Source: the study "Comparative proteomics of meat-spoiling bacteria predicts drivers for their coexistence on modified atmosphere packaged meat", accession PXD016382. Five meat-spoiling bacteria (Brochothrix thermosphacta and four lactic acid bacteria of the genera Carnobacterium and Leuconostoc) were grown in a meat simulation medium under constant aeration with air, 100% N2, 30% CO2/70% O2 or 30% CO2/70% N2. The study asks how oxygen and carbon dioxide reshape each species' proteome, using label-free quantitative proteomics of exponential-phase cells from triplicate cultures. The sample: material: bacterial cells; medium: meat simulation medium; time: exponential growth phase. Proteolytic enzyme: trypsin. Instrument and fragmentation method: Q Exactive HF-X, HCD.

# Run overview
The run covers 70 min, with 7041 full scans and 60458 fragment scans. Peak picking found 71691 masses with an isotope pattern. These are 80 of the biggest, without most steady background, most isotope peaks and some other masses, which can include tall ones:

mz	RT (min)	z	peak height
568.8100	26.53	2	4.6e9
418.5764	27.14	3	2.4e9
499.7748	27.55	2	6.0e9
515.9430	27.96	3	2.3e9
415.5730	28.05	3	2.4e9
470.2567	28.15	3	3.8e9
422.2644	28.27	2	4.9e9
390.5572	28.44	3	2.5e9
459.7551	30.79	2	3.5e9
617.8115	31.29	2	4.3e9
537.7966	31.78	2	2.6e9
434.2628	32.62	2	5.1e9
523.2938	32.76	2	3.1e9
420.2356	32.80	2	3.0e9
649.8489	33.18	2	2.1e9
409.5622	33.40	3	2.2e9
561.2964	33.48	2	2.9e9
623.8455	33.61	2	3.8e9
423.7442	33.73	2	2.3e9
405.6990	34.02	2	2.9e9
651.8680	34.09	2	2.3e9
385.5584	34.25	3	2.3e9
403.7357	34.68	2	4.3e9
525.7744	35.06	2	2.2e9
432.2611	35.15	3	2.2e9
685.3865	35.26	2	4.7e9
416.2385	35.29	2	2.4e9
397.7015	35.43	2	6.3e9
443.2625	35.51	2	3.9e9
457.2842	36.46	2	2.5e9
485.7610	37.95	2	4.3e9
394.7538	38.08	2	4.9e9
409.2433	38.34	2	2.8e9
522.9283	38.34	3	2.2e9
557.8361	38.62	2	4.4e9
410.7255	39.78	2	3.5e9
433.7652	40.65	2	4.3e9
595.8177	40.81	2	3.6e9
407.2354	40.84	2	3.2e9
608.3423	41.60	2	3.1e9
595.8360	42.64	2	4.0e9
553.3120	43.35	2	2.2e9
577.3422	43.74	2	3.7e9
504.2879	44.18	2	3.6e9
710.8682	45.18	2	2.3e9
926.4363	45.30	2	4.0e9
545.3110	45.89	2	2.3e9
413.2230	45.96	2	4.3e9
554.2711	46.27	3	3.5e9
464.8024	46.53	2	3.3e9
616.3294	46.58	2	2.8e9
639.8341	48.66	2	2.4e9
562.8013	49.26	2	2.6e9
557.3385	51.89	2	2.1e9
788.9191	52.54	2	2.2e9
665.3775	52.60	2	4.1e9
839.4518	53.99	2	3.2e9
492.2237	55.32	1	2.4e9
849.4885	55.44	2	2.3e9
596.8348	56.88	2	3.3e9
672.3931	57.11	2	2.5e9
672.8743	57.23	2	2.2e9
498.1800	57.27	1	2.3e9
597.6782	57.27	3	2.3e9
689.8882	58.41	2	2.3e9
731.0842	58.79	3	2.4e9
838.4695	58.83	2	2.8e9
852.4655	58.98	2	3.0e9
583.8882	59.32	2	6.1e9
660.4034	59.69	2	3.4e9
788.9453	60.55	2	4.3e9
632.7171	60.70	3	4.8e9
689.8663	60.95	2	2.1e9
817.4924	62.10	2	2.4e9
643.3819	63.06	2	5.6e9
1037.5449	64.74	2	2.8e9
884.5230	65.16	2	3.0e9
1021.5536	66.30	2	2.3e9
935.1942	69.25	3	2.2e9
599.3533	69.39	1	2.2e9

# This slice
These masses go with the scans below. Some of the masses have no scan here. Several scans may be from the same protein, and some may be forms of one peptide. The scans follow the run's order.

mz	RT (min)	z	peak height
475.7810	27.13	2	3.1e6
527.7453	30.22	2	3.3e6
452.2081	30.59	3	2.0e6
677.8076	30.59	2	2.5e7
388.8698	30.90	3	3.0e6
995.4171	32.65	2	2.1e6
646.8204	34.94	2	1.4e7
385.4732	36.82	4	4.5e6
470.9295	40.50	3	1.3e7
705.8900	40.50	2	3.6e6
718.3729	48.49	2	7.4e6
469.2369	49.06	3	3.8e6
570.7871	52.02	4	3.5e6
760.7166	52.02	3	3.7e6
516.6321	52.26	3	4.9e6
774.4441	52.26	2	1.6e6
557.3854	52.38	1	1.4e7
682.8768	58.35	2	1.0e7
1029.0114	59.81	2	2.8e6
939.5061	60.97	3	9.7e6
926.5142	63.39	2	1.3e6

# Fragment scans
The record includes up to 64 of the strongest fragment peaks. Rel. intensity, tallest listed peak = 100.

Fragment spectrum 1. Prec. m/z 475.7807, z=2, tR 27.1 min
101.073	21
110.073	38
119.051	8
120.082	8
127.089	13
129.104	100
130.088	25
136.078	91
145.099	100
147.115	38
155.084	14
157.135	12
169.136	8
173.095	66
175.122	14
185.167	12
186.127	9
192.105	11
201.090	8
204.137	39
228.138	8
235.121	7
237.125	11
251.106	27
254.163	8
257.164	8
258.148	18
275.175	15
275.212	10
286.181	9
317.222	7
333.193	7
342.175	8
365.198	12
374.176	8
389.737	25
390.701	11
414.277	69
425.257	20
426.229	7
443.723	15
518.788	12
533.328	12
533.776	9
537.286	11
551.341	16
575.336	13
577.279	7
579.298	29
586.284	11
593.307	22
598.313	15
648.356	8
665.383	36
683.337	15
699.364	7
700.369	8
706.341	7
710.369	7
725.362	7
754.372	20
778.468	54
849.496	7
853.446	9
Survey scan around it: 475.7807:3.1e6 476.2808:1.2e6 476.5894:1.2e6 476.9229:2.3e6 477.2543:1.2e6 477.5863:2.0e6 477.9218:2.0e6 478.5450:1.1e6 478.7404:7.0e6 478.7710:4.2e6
Peak identities: y1+ (147.115) | y2+ (204.137) | y3+ (317.222) | y4+ (414.277) | y5+ (551.341) | y6+ (665.383) | y6++ (333.193) | y7+ (778.468) | y7++ (389.737) | y8++ (425.257) | b2+ (173.095) | b3+ (286.181) | b5+ (537.286) | y1-H2O+ (129.104) | y1-NH3+ (130.088) | y2-H2O+ (186.127) | y6-NH3+ (648.356) | b2-H2O+ (155.084) | a2+ (145.099) | int. IN (228.138) | int. HP (235.121) | int. INH (365.198) | imm. H (110.073)
Possible peptides:
#1 TAINHPLGK [confident, 99%]
Source protein: 3-dehydroquinate synthase (aroB, A0A1D2LLQ3)

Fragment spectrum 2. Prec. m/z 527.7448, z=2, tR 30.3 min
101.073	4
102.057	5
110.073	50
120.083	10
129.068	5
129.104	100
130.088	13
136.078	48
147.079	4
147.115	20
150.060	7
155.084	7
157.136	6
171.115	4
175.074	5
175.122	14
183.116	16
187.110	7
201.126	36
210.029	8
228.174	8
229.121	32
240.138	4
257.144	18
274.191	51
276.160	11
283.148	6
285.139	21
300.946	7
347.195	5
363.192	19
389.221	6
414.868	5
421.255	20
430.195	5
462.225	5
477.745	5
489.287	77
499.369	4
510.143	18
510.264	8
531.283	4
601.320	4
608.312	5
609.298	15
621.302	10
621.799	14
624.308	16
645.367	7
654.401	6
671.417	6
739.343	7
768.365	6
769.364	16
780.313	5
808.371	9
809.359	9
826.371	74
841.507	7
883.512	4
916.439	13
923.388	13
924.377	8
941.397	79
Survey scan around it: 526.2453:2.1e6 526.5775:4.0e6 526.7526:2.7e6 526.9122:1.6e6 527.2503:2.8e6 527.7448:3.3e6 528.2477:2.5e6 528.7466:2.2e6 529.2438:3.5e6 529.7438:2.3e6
Peak identities: y1+ (147.115) | y2+ (276.160) | y3+ (363.192) | y4+ (510.264) | y5+ (624.308) | y6+ (739.343) | y7+ (826.371) | y8+ (941.397) | b2+ (229.121) | y1-H2O+ (129.104) | y1-NH3+ (130.088) | y8-H2O+ (923.388) | y8-NH3+ (924.377) | a2+ (201.126) | imm. E (102.057) | imm. F (120.083)
Possible peptides:
#1 IDSDNFSEK [confident, 99%]
Source protein: Uncharacterized protein (CNY62_00430, A0A1D2L5Z1)

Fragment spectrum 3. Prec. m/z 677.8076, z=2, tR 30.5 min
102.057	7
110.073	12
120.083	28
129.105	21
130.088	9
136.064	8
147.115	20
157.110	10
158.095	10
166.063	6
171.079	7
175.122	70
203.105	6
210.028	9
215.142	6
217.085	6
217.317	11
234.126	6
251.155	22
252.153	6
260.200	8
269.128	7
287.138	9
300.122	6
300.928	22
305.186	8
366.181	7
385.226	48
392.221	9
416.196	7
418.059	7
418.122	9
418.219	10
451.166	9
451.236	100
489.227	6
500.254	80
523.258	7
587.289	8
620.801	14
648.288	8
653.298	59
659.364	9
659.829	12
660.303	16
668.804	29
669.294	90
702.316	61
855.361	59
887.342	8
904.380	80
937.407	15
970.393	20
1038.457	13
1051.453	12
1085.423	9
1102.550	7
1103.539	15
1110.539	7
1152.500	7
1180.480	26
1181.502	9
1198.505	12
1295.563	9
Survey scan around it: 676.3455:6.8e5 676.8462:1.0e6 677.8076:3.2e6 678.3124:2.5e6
Peak identities: y1+ (175.122) | y3+ (451.236) | y5+ (653.298) | y7+ (855.361) | y8+ (970.393) | y9+ (1085.423) | y10+ (1198.505) | b3+ (385.226) | b4+ (500.254) | b5+ (587.289) | b6+ (702.316) | b8+ (904.380) | b9+ (1051.453) | b10+ (1180.480) | y1-H2O+ (157.110) | y1-NH3+ (158.095) | y2-NH3+ (287.138) | b8-NH3+ (887.342) | a10+ (1152.500) | precursor-H2O++ (668.804) | precursor-NH3++ (669.294) | imm. E (102.057) | imm. F (120.083)
Possible peptides:
#1 RIDDSDSDFER [confident, 99%]
Source protein: Uncharacterized protein (CNY62_00430, A0A1D2L5Z1)

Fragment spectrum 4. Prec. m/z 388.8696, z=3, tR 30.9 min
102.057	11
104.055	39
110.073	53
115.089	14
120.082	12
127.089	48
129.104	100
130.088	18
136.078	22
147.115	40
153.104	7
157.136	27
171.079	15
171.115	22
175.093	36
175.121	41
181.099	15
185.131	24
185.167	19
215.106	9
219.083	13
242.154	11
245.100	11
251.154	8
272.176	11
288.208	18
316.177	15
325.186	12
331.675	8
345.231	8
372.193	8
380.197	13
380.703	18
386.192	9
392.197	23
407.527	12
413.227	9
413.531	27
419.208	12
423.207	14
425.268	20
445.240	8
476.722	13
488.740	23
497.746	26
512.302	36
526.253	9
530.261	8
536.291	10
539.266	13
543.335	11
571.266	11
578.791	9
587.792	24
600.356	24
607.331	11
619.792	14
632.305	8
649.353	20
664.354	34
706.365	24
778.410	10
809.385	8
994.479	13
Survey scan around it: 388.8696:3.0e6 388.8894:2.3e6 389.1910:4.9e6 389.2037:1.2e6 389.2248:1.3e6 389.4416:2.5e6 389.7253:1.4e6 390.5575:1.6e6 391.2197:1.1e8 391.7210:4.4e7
Peak identities: y1+ (147.115) | y7+ (706.365) | y8++ (419.208) | y9++ (476.722) | y10++ (526.253) | y1-H2O+ (129.104) | y1-NH3+ (130.088) | a2+ (185.167) | imm. M (104.055)
Possible peptides:
#1 IVDMGGKDAMK [probable, 90%]
Source protein: Uncharacterized protein (CNY62_00430, A0A1D2L5Z1)

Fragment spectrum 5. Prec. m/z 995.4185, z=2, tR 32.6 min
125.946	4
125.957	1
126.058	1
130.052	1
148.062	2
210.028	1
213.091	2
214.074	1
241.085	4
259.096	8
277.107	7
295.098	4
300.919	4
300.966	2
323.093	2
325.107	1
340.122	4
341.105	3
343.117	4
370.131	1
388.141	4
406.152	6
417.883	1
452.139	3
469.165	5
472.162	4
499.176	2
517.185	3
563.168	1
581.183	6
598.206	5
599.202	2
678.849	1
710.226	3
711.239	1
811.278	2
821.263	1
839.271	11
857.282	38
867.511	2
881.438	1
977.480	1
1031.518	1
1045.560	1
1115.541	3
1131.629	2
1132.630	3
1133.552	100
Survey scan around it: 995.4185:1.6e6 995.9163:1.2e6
Peak identities: none made
Possible peptides: unknown

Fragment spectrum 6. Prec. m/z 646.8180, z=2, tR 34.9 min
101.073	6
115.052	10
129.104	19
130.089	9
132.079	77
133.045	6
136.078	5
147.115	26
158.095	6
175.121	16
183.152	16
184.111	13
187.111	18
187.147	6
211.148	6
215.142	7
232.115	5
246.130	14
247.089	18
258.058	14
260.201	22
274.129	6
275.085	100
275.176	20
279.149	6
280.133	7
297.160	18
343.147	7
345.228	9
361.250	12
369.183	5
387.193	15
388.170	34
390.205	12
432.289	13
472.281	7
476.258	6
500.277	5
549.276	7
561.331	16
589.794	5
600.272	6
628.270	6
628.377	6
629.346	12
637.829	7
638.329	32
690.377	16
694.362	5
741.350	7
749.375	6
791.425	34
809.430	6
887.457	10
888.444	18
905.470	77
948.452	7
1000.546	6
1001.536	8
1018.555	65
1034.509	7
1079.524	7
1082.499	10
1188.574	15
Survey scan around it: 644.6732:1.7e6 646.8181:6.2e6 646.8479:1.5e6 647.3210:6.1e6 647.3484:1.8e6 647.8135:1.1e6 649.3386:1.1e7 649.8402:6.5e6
Peak identities: y1+ (147.115) | y2+ (260.201) | y3+ (361.250) | y4+ (432.289) | y5+ (561.331) | y6+ (690.377) | y7+ (791.425) | y8+ (905.470) | y9+ (1018.555) | y10++ (589.794) | b2+ (275.085) | b3+ (388.170) | y1-H2O+ (129.104) | y1-NH3+ (130.089) | y8-H2O+ (887.457) | y8-NH3+ (888.444) | y9-H2O+ (1000.546) | y9-NH3+ (1001.536) | b2-NH3+ (258.058) | a2+ (247.089) | int. TI-CO (187.147) | int. TI (215.142) | imm. C(cam) (133.045)
Possible peptides:
#1 NC(+57.02)LNTEEATIK [confident, 99%]
Source protein: 3-dehydroquinate synthase (aroB, A0A1D2LLQ3)

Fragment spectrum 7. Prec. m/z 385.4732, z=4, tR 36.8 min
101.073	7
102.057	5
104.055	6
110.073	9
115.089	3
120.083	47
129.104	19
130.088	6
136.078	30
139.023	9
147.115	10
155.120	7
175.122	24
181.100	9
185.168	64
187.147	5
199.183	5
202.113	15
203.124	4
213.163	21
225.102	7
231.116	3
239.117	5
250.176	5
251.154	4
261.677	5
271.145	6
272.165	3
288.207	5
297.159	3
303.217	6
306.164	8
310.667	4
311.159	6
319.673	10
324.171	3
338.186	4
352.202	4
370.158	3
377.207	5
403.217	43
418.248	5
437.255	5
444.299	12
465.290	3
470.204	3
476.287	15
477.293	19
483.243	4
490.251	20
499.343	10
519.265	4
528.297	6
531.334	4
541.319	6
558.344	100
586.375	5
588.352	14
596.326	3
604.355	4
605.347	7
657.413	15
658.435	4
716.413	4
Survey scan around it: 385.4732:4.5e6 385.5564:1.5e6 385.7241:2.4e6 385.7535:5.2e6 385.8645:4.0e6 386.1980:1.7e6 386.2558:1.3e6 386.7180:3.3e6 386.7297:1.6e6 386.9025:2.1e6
Peak identities: y1+ (147.115) | y2+ (303.217) | y3+ (418.248) | y4+ (531.334) | y5+ (588.352) | y6+ (716.413) | y10++ (604.355) | b2+ (231.116) | y1-H2O+ (129.104) | y1-NH3+ (130.088) | a2+ (203.124) | imm. Q (101.073) | imm. M (104.055) | imm. H (110.073)
Possible peptides:
#1 VMTHLIQQGLDRK [confident, 99%]
Source protein: 3-dehydroquinate synthase (aroB, A0A1D2LLQ3)

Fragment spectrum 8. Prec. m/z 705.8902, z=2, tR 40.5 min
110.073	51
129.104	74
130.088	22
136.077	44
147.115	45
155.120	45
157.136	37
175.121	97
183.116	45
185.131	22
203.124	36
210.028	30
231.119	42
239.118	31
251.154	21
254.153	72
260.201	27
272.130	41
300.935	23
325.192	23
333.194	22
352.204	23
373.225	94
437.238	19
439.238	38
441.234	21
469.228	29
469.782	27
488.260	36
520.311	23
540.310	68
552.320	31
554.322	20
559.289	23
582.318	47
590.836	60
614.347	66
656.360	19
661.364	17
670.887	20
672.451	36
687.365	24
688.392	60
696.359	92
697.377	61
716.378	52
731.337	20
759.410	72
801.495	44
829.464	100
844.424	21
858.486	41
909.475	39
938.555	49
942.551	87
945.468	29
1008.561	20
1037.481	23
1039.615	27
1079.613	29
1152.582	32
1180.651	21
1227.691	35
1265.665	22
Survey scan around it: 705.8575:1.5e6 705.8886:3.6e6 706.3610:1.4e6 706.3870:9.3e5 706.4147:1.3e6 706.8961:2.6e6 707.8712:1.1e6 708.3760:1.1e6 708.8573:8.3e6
Compared with scan 7, the neutral mass is about 128.10 Da lighter. Recurring here: scan 7's b2+. Shifted by that mass, divided by the ion's charge: that scan's y2+ to 175.121 (y1+ here), y10++ to 540.310 (y9++ here).
Peak identities: y1+ (175.121) | y6+ (716.378) | y7+ (829.464) | y8+ (942.551) | y9+ (1079.613) | y9++ (540.310) | y10+ (1180.651) | y10++ (590.836) | y11++ (656.360) | b2+ (231.119) | b4+ (469.228) | b5+ (582.318) | b10-H2O++ (552.320) | a2+ (203.124) | a4+ (441.234) | a5+ (554.322) | precursor-NH3++ (697.377) | int. THL (352.204) | imm. H (110.073)
Possible peptides:
#1 VMTHLIQQGLDR [confident, 99%]
Source protein: 3-dehydroquinate synthase (aroB, A0A1D2LLQ3)
Probably co-isolated: ALSTTHEILIASR (2+, m/z 706.41): b2+ (185.131) | y3+ (333.194) | y6+ (672.451) | y7+ (801.495) | y8+ (938.555) | y11+ (1227.691)

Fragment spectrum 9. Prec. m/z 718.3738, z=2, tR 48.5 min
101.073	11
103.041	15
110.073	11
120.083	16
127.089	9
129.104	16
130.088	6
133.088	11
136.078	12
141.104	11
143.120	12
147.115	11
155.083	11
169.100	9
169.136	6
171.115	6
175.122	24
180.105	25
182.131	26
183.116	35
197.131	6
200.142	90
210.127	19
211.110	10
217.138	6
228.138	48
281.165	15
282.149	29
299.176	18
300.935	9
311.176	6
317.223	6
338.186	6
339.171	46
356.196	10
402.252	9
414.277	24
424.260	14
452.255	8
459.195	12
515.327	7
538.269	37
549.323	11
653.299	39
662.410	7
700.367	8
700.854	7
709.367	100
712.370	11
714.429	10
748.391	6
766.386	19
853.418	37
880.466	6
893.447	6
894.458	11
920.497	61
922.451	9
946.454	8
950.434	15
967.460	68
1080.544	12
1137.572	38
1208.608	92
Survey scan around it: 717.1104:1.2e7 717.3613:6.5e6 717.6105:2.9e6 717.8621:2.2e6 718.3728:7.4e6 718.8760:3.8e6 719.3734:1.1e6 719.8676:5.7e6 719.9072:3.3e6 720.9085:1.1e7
Peak identities: y1+ (175.122) | y4+ (538.269) | y5+ (653.299) | y6+ (766.386) | y7+ (853.418) | y8+ (967.460) | y9+ (1080.544) | y10+ (1137.572) | y11+ (1208.608) | b2+ (228.138) | b3+ (299.176) | b4+ (356.196) | y8-NH3+ (950.434) | b2-H2O+ (210.127) | b2-NH3+ (211.110) | b3-H2O+ (281.165) | b3-NH3+ (282.149) | b4-H2O+ (338.186) | b4-NH3+ (339.171) | b5-NH3+ (452.255) | b9-H2O+ (880.466) | a1+ (101.073) | a2+ (200.142) | precursor-H2O++ (709.367) | int. VA-CO (143.120) | int. VA (171.115) | imm. F (120.083)
Possible peptides:
#1 QVAGLNSIDSFER [confident, 99%]
Source protein: Uncharacterized protein (CNY62_00430, A0A1D2L5Z1)
Probably co-isolated: APFGGGVHTPEMHADSLEGLM(+15.99)AQTPGLK (4+, m/z 716.86): y1+ (147.115) | b2+ (169.100) | y3+ (317.223) | y4+ (414.277) | y5+ (515.327) | y7+ (714.429)

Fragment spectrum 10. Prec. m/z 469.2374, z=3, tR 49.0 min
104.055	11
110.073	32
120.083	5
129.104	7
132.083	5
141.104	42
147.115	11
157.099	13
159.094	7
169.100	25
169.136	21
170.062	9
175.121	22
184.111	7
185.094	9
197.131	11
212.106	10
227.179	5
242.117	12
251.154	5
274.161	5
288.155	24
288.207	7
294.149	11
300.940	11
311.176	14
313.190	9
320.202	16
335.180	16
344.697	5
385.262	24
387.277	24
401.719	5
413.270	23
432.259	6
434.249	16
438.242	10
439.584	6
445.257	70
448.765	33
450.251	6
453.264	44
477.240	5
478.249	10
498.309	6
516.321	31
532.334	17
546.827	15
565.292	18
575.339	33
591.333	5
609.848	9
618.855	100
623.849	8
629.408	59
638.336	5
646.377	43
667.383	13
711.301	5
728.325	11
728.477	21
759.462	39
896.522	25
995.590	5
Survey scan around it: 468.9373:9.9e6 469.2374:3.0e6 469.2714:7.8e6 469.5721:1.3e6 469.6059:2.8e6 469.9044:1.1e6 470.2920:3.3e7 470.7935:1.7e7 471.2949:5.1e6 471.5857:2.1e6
Peak identities: y1+ (147.115) | y3+ (335.180) | y4+ (434.249) | y5+ (565.292) | b6+ (728.325) | y1-H2O+ (129.104) | imm. M (104.055) | imm. H (110.073) | imm. F (120.083) | imm. W (159.094)
Possible peptides:
#1 WFHGEAIMVGMK [probable, 90%]
Source protein: 3-dehydroquinate synthase (aroB, A0A1D2LLQ3)
Probably co-isolated: APSGPVHLNFPLR (3+, m/z 468.94): b2+ (169.100) | y1+ (175.121) | y2+ (288.207) | y3+ (385.262) | y4+ (532.334) | y5+ (646.377) | y6+ (759.462) | y7+ (896.522) | y8+ (995.590)

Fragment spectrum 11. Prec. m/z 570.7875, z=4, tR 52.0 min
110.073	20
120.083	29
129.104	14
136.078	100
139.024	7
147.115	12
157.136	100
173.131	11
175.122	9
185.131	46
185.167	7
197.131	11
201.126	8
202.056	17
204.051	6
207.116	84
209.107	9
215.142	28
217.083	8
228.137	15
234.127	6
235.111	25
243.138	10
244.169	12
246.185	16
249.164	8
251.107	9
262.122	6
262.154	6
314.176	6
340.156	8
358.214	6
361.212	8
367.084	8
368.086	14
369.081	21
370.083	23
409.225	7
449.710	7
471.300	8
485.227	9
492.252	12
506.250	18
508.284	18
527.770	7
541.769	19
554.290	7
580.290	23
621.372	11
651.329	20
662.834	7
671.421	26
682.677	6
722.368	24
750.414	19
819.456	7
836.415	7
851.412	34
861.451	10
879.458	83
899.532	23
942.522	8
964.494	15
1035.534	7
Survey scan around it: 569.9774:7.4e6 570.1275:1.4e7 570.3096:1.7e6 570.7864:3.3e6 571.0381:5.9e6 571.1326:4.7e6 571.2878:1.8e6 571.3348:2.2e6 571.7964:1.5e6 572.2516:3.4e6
Peak identities: y1+ (175.122) | y2+ (262.154) | y3+ (409.225) | y5+ (580.290) | y6+ (651.329) | y7+ (722.368) | y8+ (851.412) | y9+ (964.494) | y10+ (1035.534) | y16++ (836.415) | y19+++ (682.677) | b2+ (235.111) | a2+ (207.116) | int. AIE (314.176) | imm. H (110.073) | imm. F (120.083) | imm. Y (136.078)
Possible peptides:
#1 AYLNFGHTFGHAIEAAGNFSR [confident, 99%]
Source protein: 3-dehydroquinate synthase (aroB, A0A1D2LLQ3)
Probably co-isolated: EIDLTVLNPK (2+, m/z 571.34): y1+ (147.115) | b2+ (243.138) | y2+ (244.169) | y3+ (358.214) | y4+ (471.300) | y6+ (671.421) | y8+ (899.532)

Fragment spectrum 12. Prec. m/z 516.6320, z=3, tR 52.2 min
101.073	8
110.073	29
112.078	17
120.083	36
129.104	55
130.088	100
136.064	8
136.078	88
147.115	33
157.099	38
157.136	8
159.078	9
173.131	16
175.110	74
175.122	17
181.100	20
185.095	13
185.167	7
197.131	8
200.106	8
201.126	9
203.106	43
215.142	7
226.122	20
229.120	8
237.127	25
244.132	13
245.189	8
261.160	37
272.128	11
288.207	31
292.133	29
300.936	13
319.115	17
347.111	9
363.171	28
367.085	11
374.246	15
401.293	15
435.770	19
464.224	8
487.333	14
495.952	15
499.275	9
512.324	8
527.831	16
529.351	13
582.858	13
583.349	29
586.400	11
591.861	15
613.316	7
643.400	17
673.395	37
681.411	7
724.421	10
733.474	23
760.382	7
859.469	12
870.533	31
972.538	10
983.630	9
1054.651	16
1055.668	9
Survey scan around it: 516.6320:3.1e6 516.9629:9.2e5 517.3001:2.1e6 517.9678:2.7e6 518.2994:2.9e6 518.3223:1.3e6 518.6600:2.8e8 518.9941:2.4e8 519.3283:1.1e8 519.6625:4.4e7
Peak identities: y1+ (147.115) | y2+ (261.160) | y3+ (374.246) | y4+ (487.333) | y5+ (586.400) | y6+ (733.474) | y7+ (870.533) | y7++ (435.770) | y9+ (1054.651) | y9++ (527.831) | y10++ (591.861) | y11++ (673.395) | b2+ (203.106) | y1-H2O+ (129.104) | y1-NH3+ (130.088) | y2-NH3+ (244.132) | y10-NH3++ (583.349) | b2-H2O+ (185.095) | a2+ (175.110) | int. QA (200.106) | int. YQ (292.133) | int. YQA (363.171) | int. TYQA (464.224) | imm. Q (101.073) | imm. H (110.073) | imm. F (120.083) | imm. Y (136.078)
Possible peptides:
#1 TTYQAIHFVLLNK [confident, 99%]
Source protein: 3-dehydroquinate synthase (aroB, A0A1D2LLQ3)

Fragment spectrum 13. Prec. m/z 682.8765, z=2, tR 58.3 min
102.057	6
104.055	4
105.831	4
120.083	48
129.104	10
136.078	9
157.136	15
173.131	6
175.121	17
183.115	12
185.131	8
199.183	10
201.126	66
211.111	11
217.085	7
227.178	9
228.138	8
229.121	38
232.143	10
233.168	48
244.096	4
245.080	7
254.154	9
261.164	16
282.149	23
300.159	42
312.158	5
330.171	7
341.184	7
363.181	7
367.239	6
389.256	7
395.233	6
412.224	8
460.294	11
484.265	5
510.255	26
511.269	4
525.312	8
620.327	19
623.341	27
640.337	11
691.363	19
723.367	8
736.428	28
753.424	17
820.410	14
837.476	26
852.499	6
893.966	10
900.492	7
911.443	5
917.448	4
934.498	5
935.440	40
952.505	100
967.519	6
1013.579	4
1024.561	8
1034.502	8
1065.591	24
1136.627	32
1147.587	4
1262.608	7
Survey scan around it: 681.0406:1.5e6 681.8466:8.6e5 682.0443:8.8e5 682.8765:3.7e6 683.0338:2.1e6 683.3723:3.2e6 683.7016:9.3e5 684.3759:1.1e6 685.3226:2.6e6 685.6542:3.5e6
Peak identities: y1+ (175.121) | y2+ (232.143) | y4+ (510.255) | y5+ (623.341) | y6+ (736.428) | y7+ (837.476) | y8+ (952.505) | y9+ (1065.591) | y10+ (1136.627) | b2+ (229.121) | b3+ (300.159) | y8-H2O+ (934.498) | b2-H2O+ (211.111) | b3-H2O+ (282.149) | b4-H2O+ (395.233) | a1+ (102.057) | a2+ (201.126) | int. AL-CO (157.136) | int. AL (185.131) | int. II-CO (199.183) | int. N(+0.98)T (217.085) | int. II (227.178) | int. IF-CO (233.168) | int. IF (261.164) | int. LN(+0.98)T-H2O (312.158) | int. LN(+0.98)T (330.171) | imm. M (104.055) | imm. F (120.083)
Possible peptides:
#1 EVALN(+0.98)TIIFMGR [confident, 99%]
Source protein: Antithrombin-III (SERPINC1, P41361, Bos taurus), a common contaminant

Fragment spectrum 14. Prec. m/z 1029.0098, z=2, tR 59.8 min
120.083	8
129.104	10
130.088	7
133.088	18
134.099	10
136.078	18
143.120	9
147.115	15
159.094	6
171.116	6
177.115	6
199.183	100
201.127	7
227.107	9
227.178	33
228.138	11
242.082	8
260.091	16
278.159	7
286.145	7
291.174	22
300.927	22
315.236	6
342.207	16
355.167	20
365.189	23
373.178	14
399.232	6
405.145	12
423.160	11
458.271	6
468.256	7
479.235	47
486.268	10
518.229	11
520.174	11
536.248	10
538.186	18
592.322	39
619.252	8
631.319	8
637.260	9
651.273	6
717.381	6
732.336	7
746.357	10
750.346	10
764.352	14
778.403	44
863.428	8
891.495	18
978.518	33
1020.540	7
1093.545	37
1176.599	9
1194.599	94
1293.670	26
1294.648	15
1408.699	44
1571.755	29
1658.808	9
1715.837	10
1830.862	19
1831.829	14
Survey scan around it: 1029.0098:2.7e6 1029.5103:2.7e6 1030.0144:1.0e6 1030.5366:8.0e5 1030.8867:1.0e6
Peak identities: y1+ (147.115) | y2+ (278.159) | y3+ (365.189) | y4+ (479.235) | y5+ (592.322) | y6+ (778.403) | y7+ (891.495) | y8+ (978.518) | y9+ (1093.545) | y10+ (1194.599) | y11+ (1293.670) | y12+ (1408.699) | y13+ (1571.755) | y14+ (1658.808) | y16+ (1830.862) | b2+ (227.178) | b3+ (342.207) | b4+ (399.232) | b7+ (764.352) | b8+ (863.428) | y1-H2O+ (129.104) | y1-NH3+ (130.088) | y10-H2O+ (1176.599) | b5-H2O+ (468.256) | b6-H2O+ (631.319) | a2+ (199.183) | int. VT (201.127) | int. LN (228.138) | int. DGS-H2O (242.082) | int. DGS (260.091) | int. IDG (286.145) | int. IDGS (373.178) | int. DGSY (423.160) | imm. Y (136.078) | imm. W (159.094)
Possible peptides:
#1 LIDGSYDVTDSLWLNSMK [confident, 99%]
Source protein: Uncharacterized protein (CNY62_00430, A0A1D2L5Z1)

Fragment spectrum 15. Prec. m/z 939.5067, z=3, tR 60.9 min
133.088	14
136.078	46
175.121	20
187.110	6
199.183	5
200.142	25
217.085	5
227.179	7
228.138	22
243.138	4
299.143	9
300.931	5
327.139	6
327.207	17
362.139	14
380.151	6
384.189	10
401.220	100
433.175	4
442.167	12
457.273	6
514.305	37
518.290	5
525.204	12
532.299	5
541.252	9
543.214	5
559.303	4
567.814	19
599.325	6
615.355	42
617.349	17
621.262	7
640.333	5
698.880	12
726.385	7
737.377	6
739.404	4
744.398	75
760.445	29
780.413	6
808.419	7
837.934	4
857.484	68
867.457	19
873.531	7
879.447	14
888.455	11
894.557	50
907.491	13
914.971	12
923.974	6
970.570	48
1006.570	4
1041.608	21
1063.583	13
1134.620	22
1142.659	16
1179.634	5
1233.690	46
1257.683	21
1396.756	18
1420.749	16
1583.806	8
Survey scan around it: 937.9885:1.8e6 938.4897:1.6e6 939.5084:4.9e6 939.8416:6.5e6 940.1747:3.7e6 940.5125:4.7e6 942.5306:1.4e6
Peak identities: y1+ (175.121) | y3+ (401.220) | y4+ (514.305) | y5+ (615.355) | y6+ (744.398) | y7+ (857.484) | y8+ (970.570) | y9+ (1041.608) | y10+ (1142.659) | y11+ (1257.683) | y12+ (1420.749) | y13+ (1583.806) | b2+ (228.138) | b3+ (327.207) | b7+ (739.404) | b8+ (867.457) | b10+ (1063.583) | b10++ (532.299) | b11+ (1134.620) | b11++ (567.814) | b12+ (1233.690) | b12++ (617.349) | b13+ (1396.756) | b13++ (698.880) | b14++ (780.413) | b15++ (837.934) | b16++ (888.455) | b17++ (923.974) | y3-NH3+ (384.189) | y6-H2O+ (726.385) | b11-NH3++ (559.303) | b16-H2O++ (879.447) | b17-H2O++ (914.971) | a2+ (200.142) | int. LL-CO (199.183) | int. DT (217.085) | int. LL (227.179) | int. LE (243.138) | int. YY-CO (299.143) | int. YY (327.139) | int. YDT-H2O (362.139) | int. YDT (380.151) | int. YYD (442.167) | int. LLET (457.273) | int. YYDT (543.214) | imm. Y (136.078)
Possible peptides:
#1 NLVGAFHQPVAVYYDTALLETLPER [confident, 99%]
Source protein: 3-dehydroquinate synthase (aroB, A0A1D2LLQ3)

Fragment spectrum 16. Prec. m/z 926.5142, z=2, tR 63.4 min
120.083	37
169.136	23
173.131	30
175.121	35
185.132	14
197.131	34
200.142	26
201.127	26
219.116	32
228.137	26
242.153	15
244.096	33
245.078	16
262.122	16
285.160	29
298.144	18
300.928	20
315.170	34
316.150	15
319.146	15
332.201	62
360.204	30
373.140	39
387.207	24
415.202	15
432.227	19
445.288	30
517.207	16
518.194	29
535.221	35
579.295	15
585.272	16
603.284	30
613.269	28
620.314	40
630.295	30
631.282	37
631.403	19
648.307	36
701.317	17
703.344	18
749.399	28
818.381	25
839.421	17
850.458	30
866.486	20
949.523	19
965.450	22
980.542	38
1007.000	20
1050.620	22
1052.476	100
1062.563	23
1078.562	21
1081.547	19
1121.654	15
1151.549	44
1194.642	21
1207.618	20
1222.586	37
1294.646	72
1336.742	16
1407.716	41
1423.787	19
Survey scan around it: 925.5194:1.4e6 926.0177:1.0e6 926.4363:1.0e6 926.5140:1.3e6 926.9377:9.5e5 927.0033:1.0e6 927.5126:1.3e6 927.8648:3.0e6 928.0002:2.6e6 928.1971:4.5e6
Peak identities: y1+ (175.121) | y4+ (579.295) | y6+ (749.399) | y7+ (850.458) | y8+ (949.523) | y9+ (1078.562) | y10+ (1207.618) | y11+ (1294.646) | y12+ (1407.716) | b2+ (219.116) | b3+ (332.201) | b4+ (445.288) | imm. F (120.083)
Possible peptides:
#1 FALLLSEEVTGLQFER [confident, 98%]
Source protein: 3-dehydroquinate synthase (aroB, A0A1D2LLQ3)
Probably co-isolated: SLDEGQAVSFDVEDGQR (2+, m/z 926.43): b2+ (201.127) | y3+ (360.204) | b7+ (701.317) | y6+ (703.344) | y8+ (965.450) | y9+ (1052.476) | y10+ (1151.549) | y11+ (1222.586)

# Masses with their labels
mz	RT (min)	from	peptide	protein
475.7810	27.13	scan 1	TAINHPLGK	aroB
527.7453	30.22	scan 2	IDSDNFSEK	Uncharacterized protein (A0A1D2L5Z1)
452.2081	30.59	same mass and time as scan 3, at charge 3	RIDDSDSDFER	Uncharacterized protein (A0A1D2L5Z1)
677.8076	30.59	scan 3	RIDDSDSDFER	Uncharacterized protein (A0A1D2L5Z1)
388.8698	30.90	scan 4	IVDMGGKDAMK	Uncharacterized protein (A0A1D2L5Z1)
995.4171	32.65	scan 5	no label	-
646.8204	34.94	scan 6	NC(+57.02)LNTEEATIK	aroB
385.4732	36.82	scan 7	VMTHLIQQGLDRK	aroB
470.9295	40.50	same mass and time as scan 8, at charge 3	VMTHLIQQGLDR	aroB
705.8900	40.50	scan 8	VMTHLIQQGLDR	aroB
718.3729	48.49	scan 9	QVAGLNSIDSFER	Uncharacterized protein (A0A1D2L5Z1)
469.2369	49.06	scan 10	WFHGEAIMVGMK	aroB
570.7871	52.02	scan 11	AYLNFGHTFGHAIEAAGNFSR	aroB
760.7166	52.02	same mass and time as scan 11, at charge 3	AYLNFGHTFGHAIEAAGNFSR	aroB
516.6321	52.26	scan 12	TTYQAIHFVLLNK	aroB
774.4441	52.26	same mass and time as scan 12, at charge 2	TTYQAIHFVLLNK	aroB
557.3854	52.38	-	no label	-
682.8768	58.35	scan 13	EVALN(+0.98)TIIFMGR	SERPINC1 of Bos taurus, a contaminant
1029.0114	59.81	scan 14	LIDGSYDVTDSLWLNSMK	Uncharacterized protein (A0A1D2L5Z1)
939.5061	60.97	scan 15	NLVGAFHQPVAVYYDTALLETLPER	aroB
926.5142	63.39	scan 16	FALLLSEEVTGLQFER	aroB

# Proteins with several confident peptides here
- Scans 1, 6, 7, 8, 10, 11, 12, 15 and 16: 9 peptides of 3-dehydroquinate synthase (aroB, A0A1D2LLQ3). These scans cover residues 20-30, 86-98, 144-177, 242-290 and 325-337 of its 359 residues.
- Scans 2, 3, 4, 9 and 14: 5 peptides of Uncharacterized protein (CNY62_00430, A0A1D2L5Z1). These scans cover residues 241-249, 315-332, 431-454 and 503-513 of its 516 residues.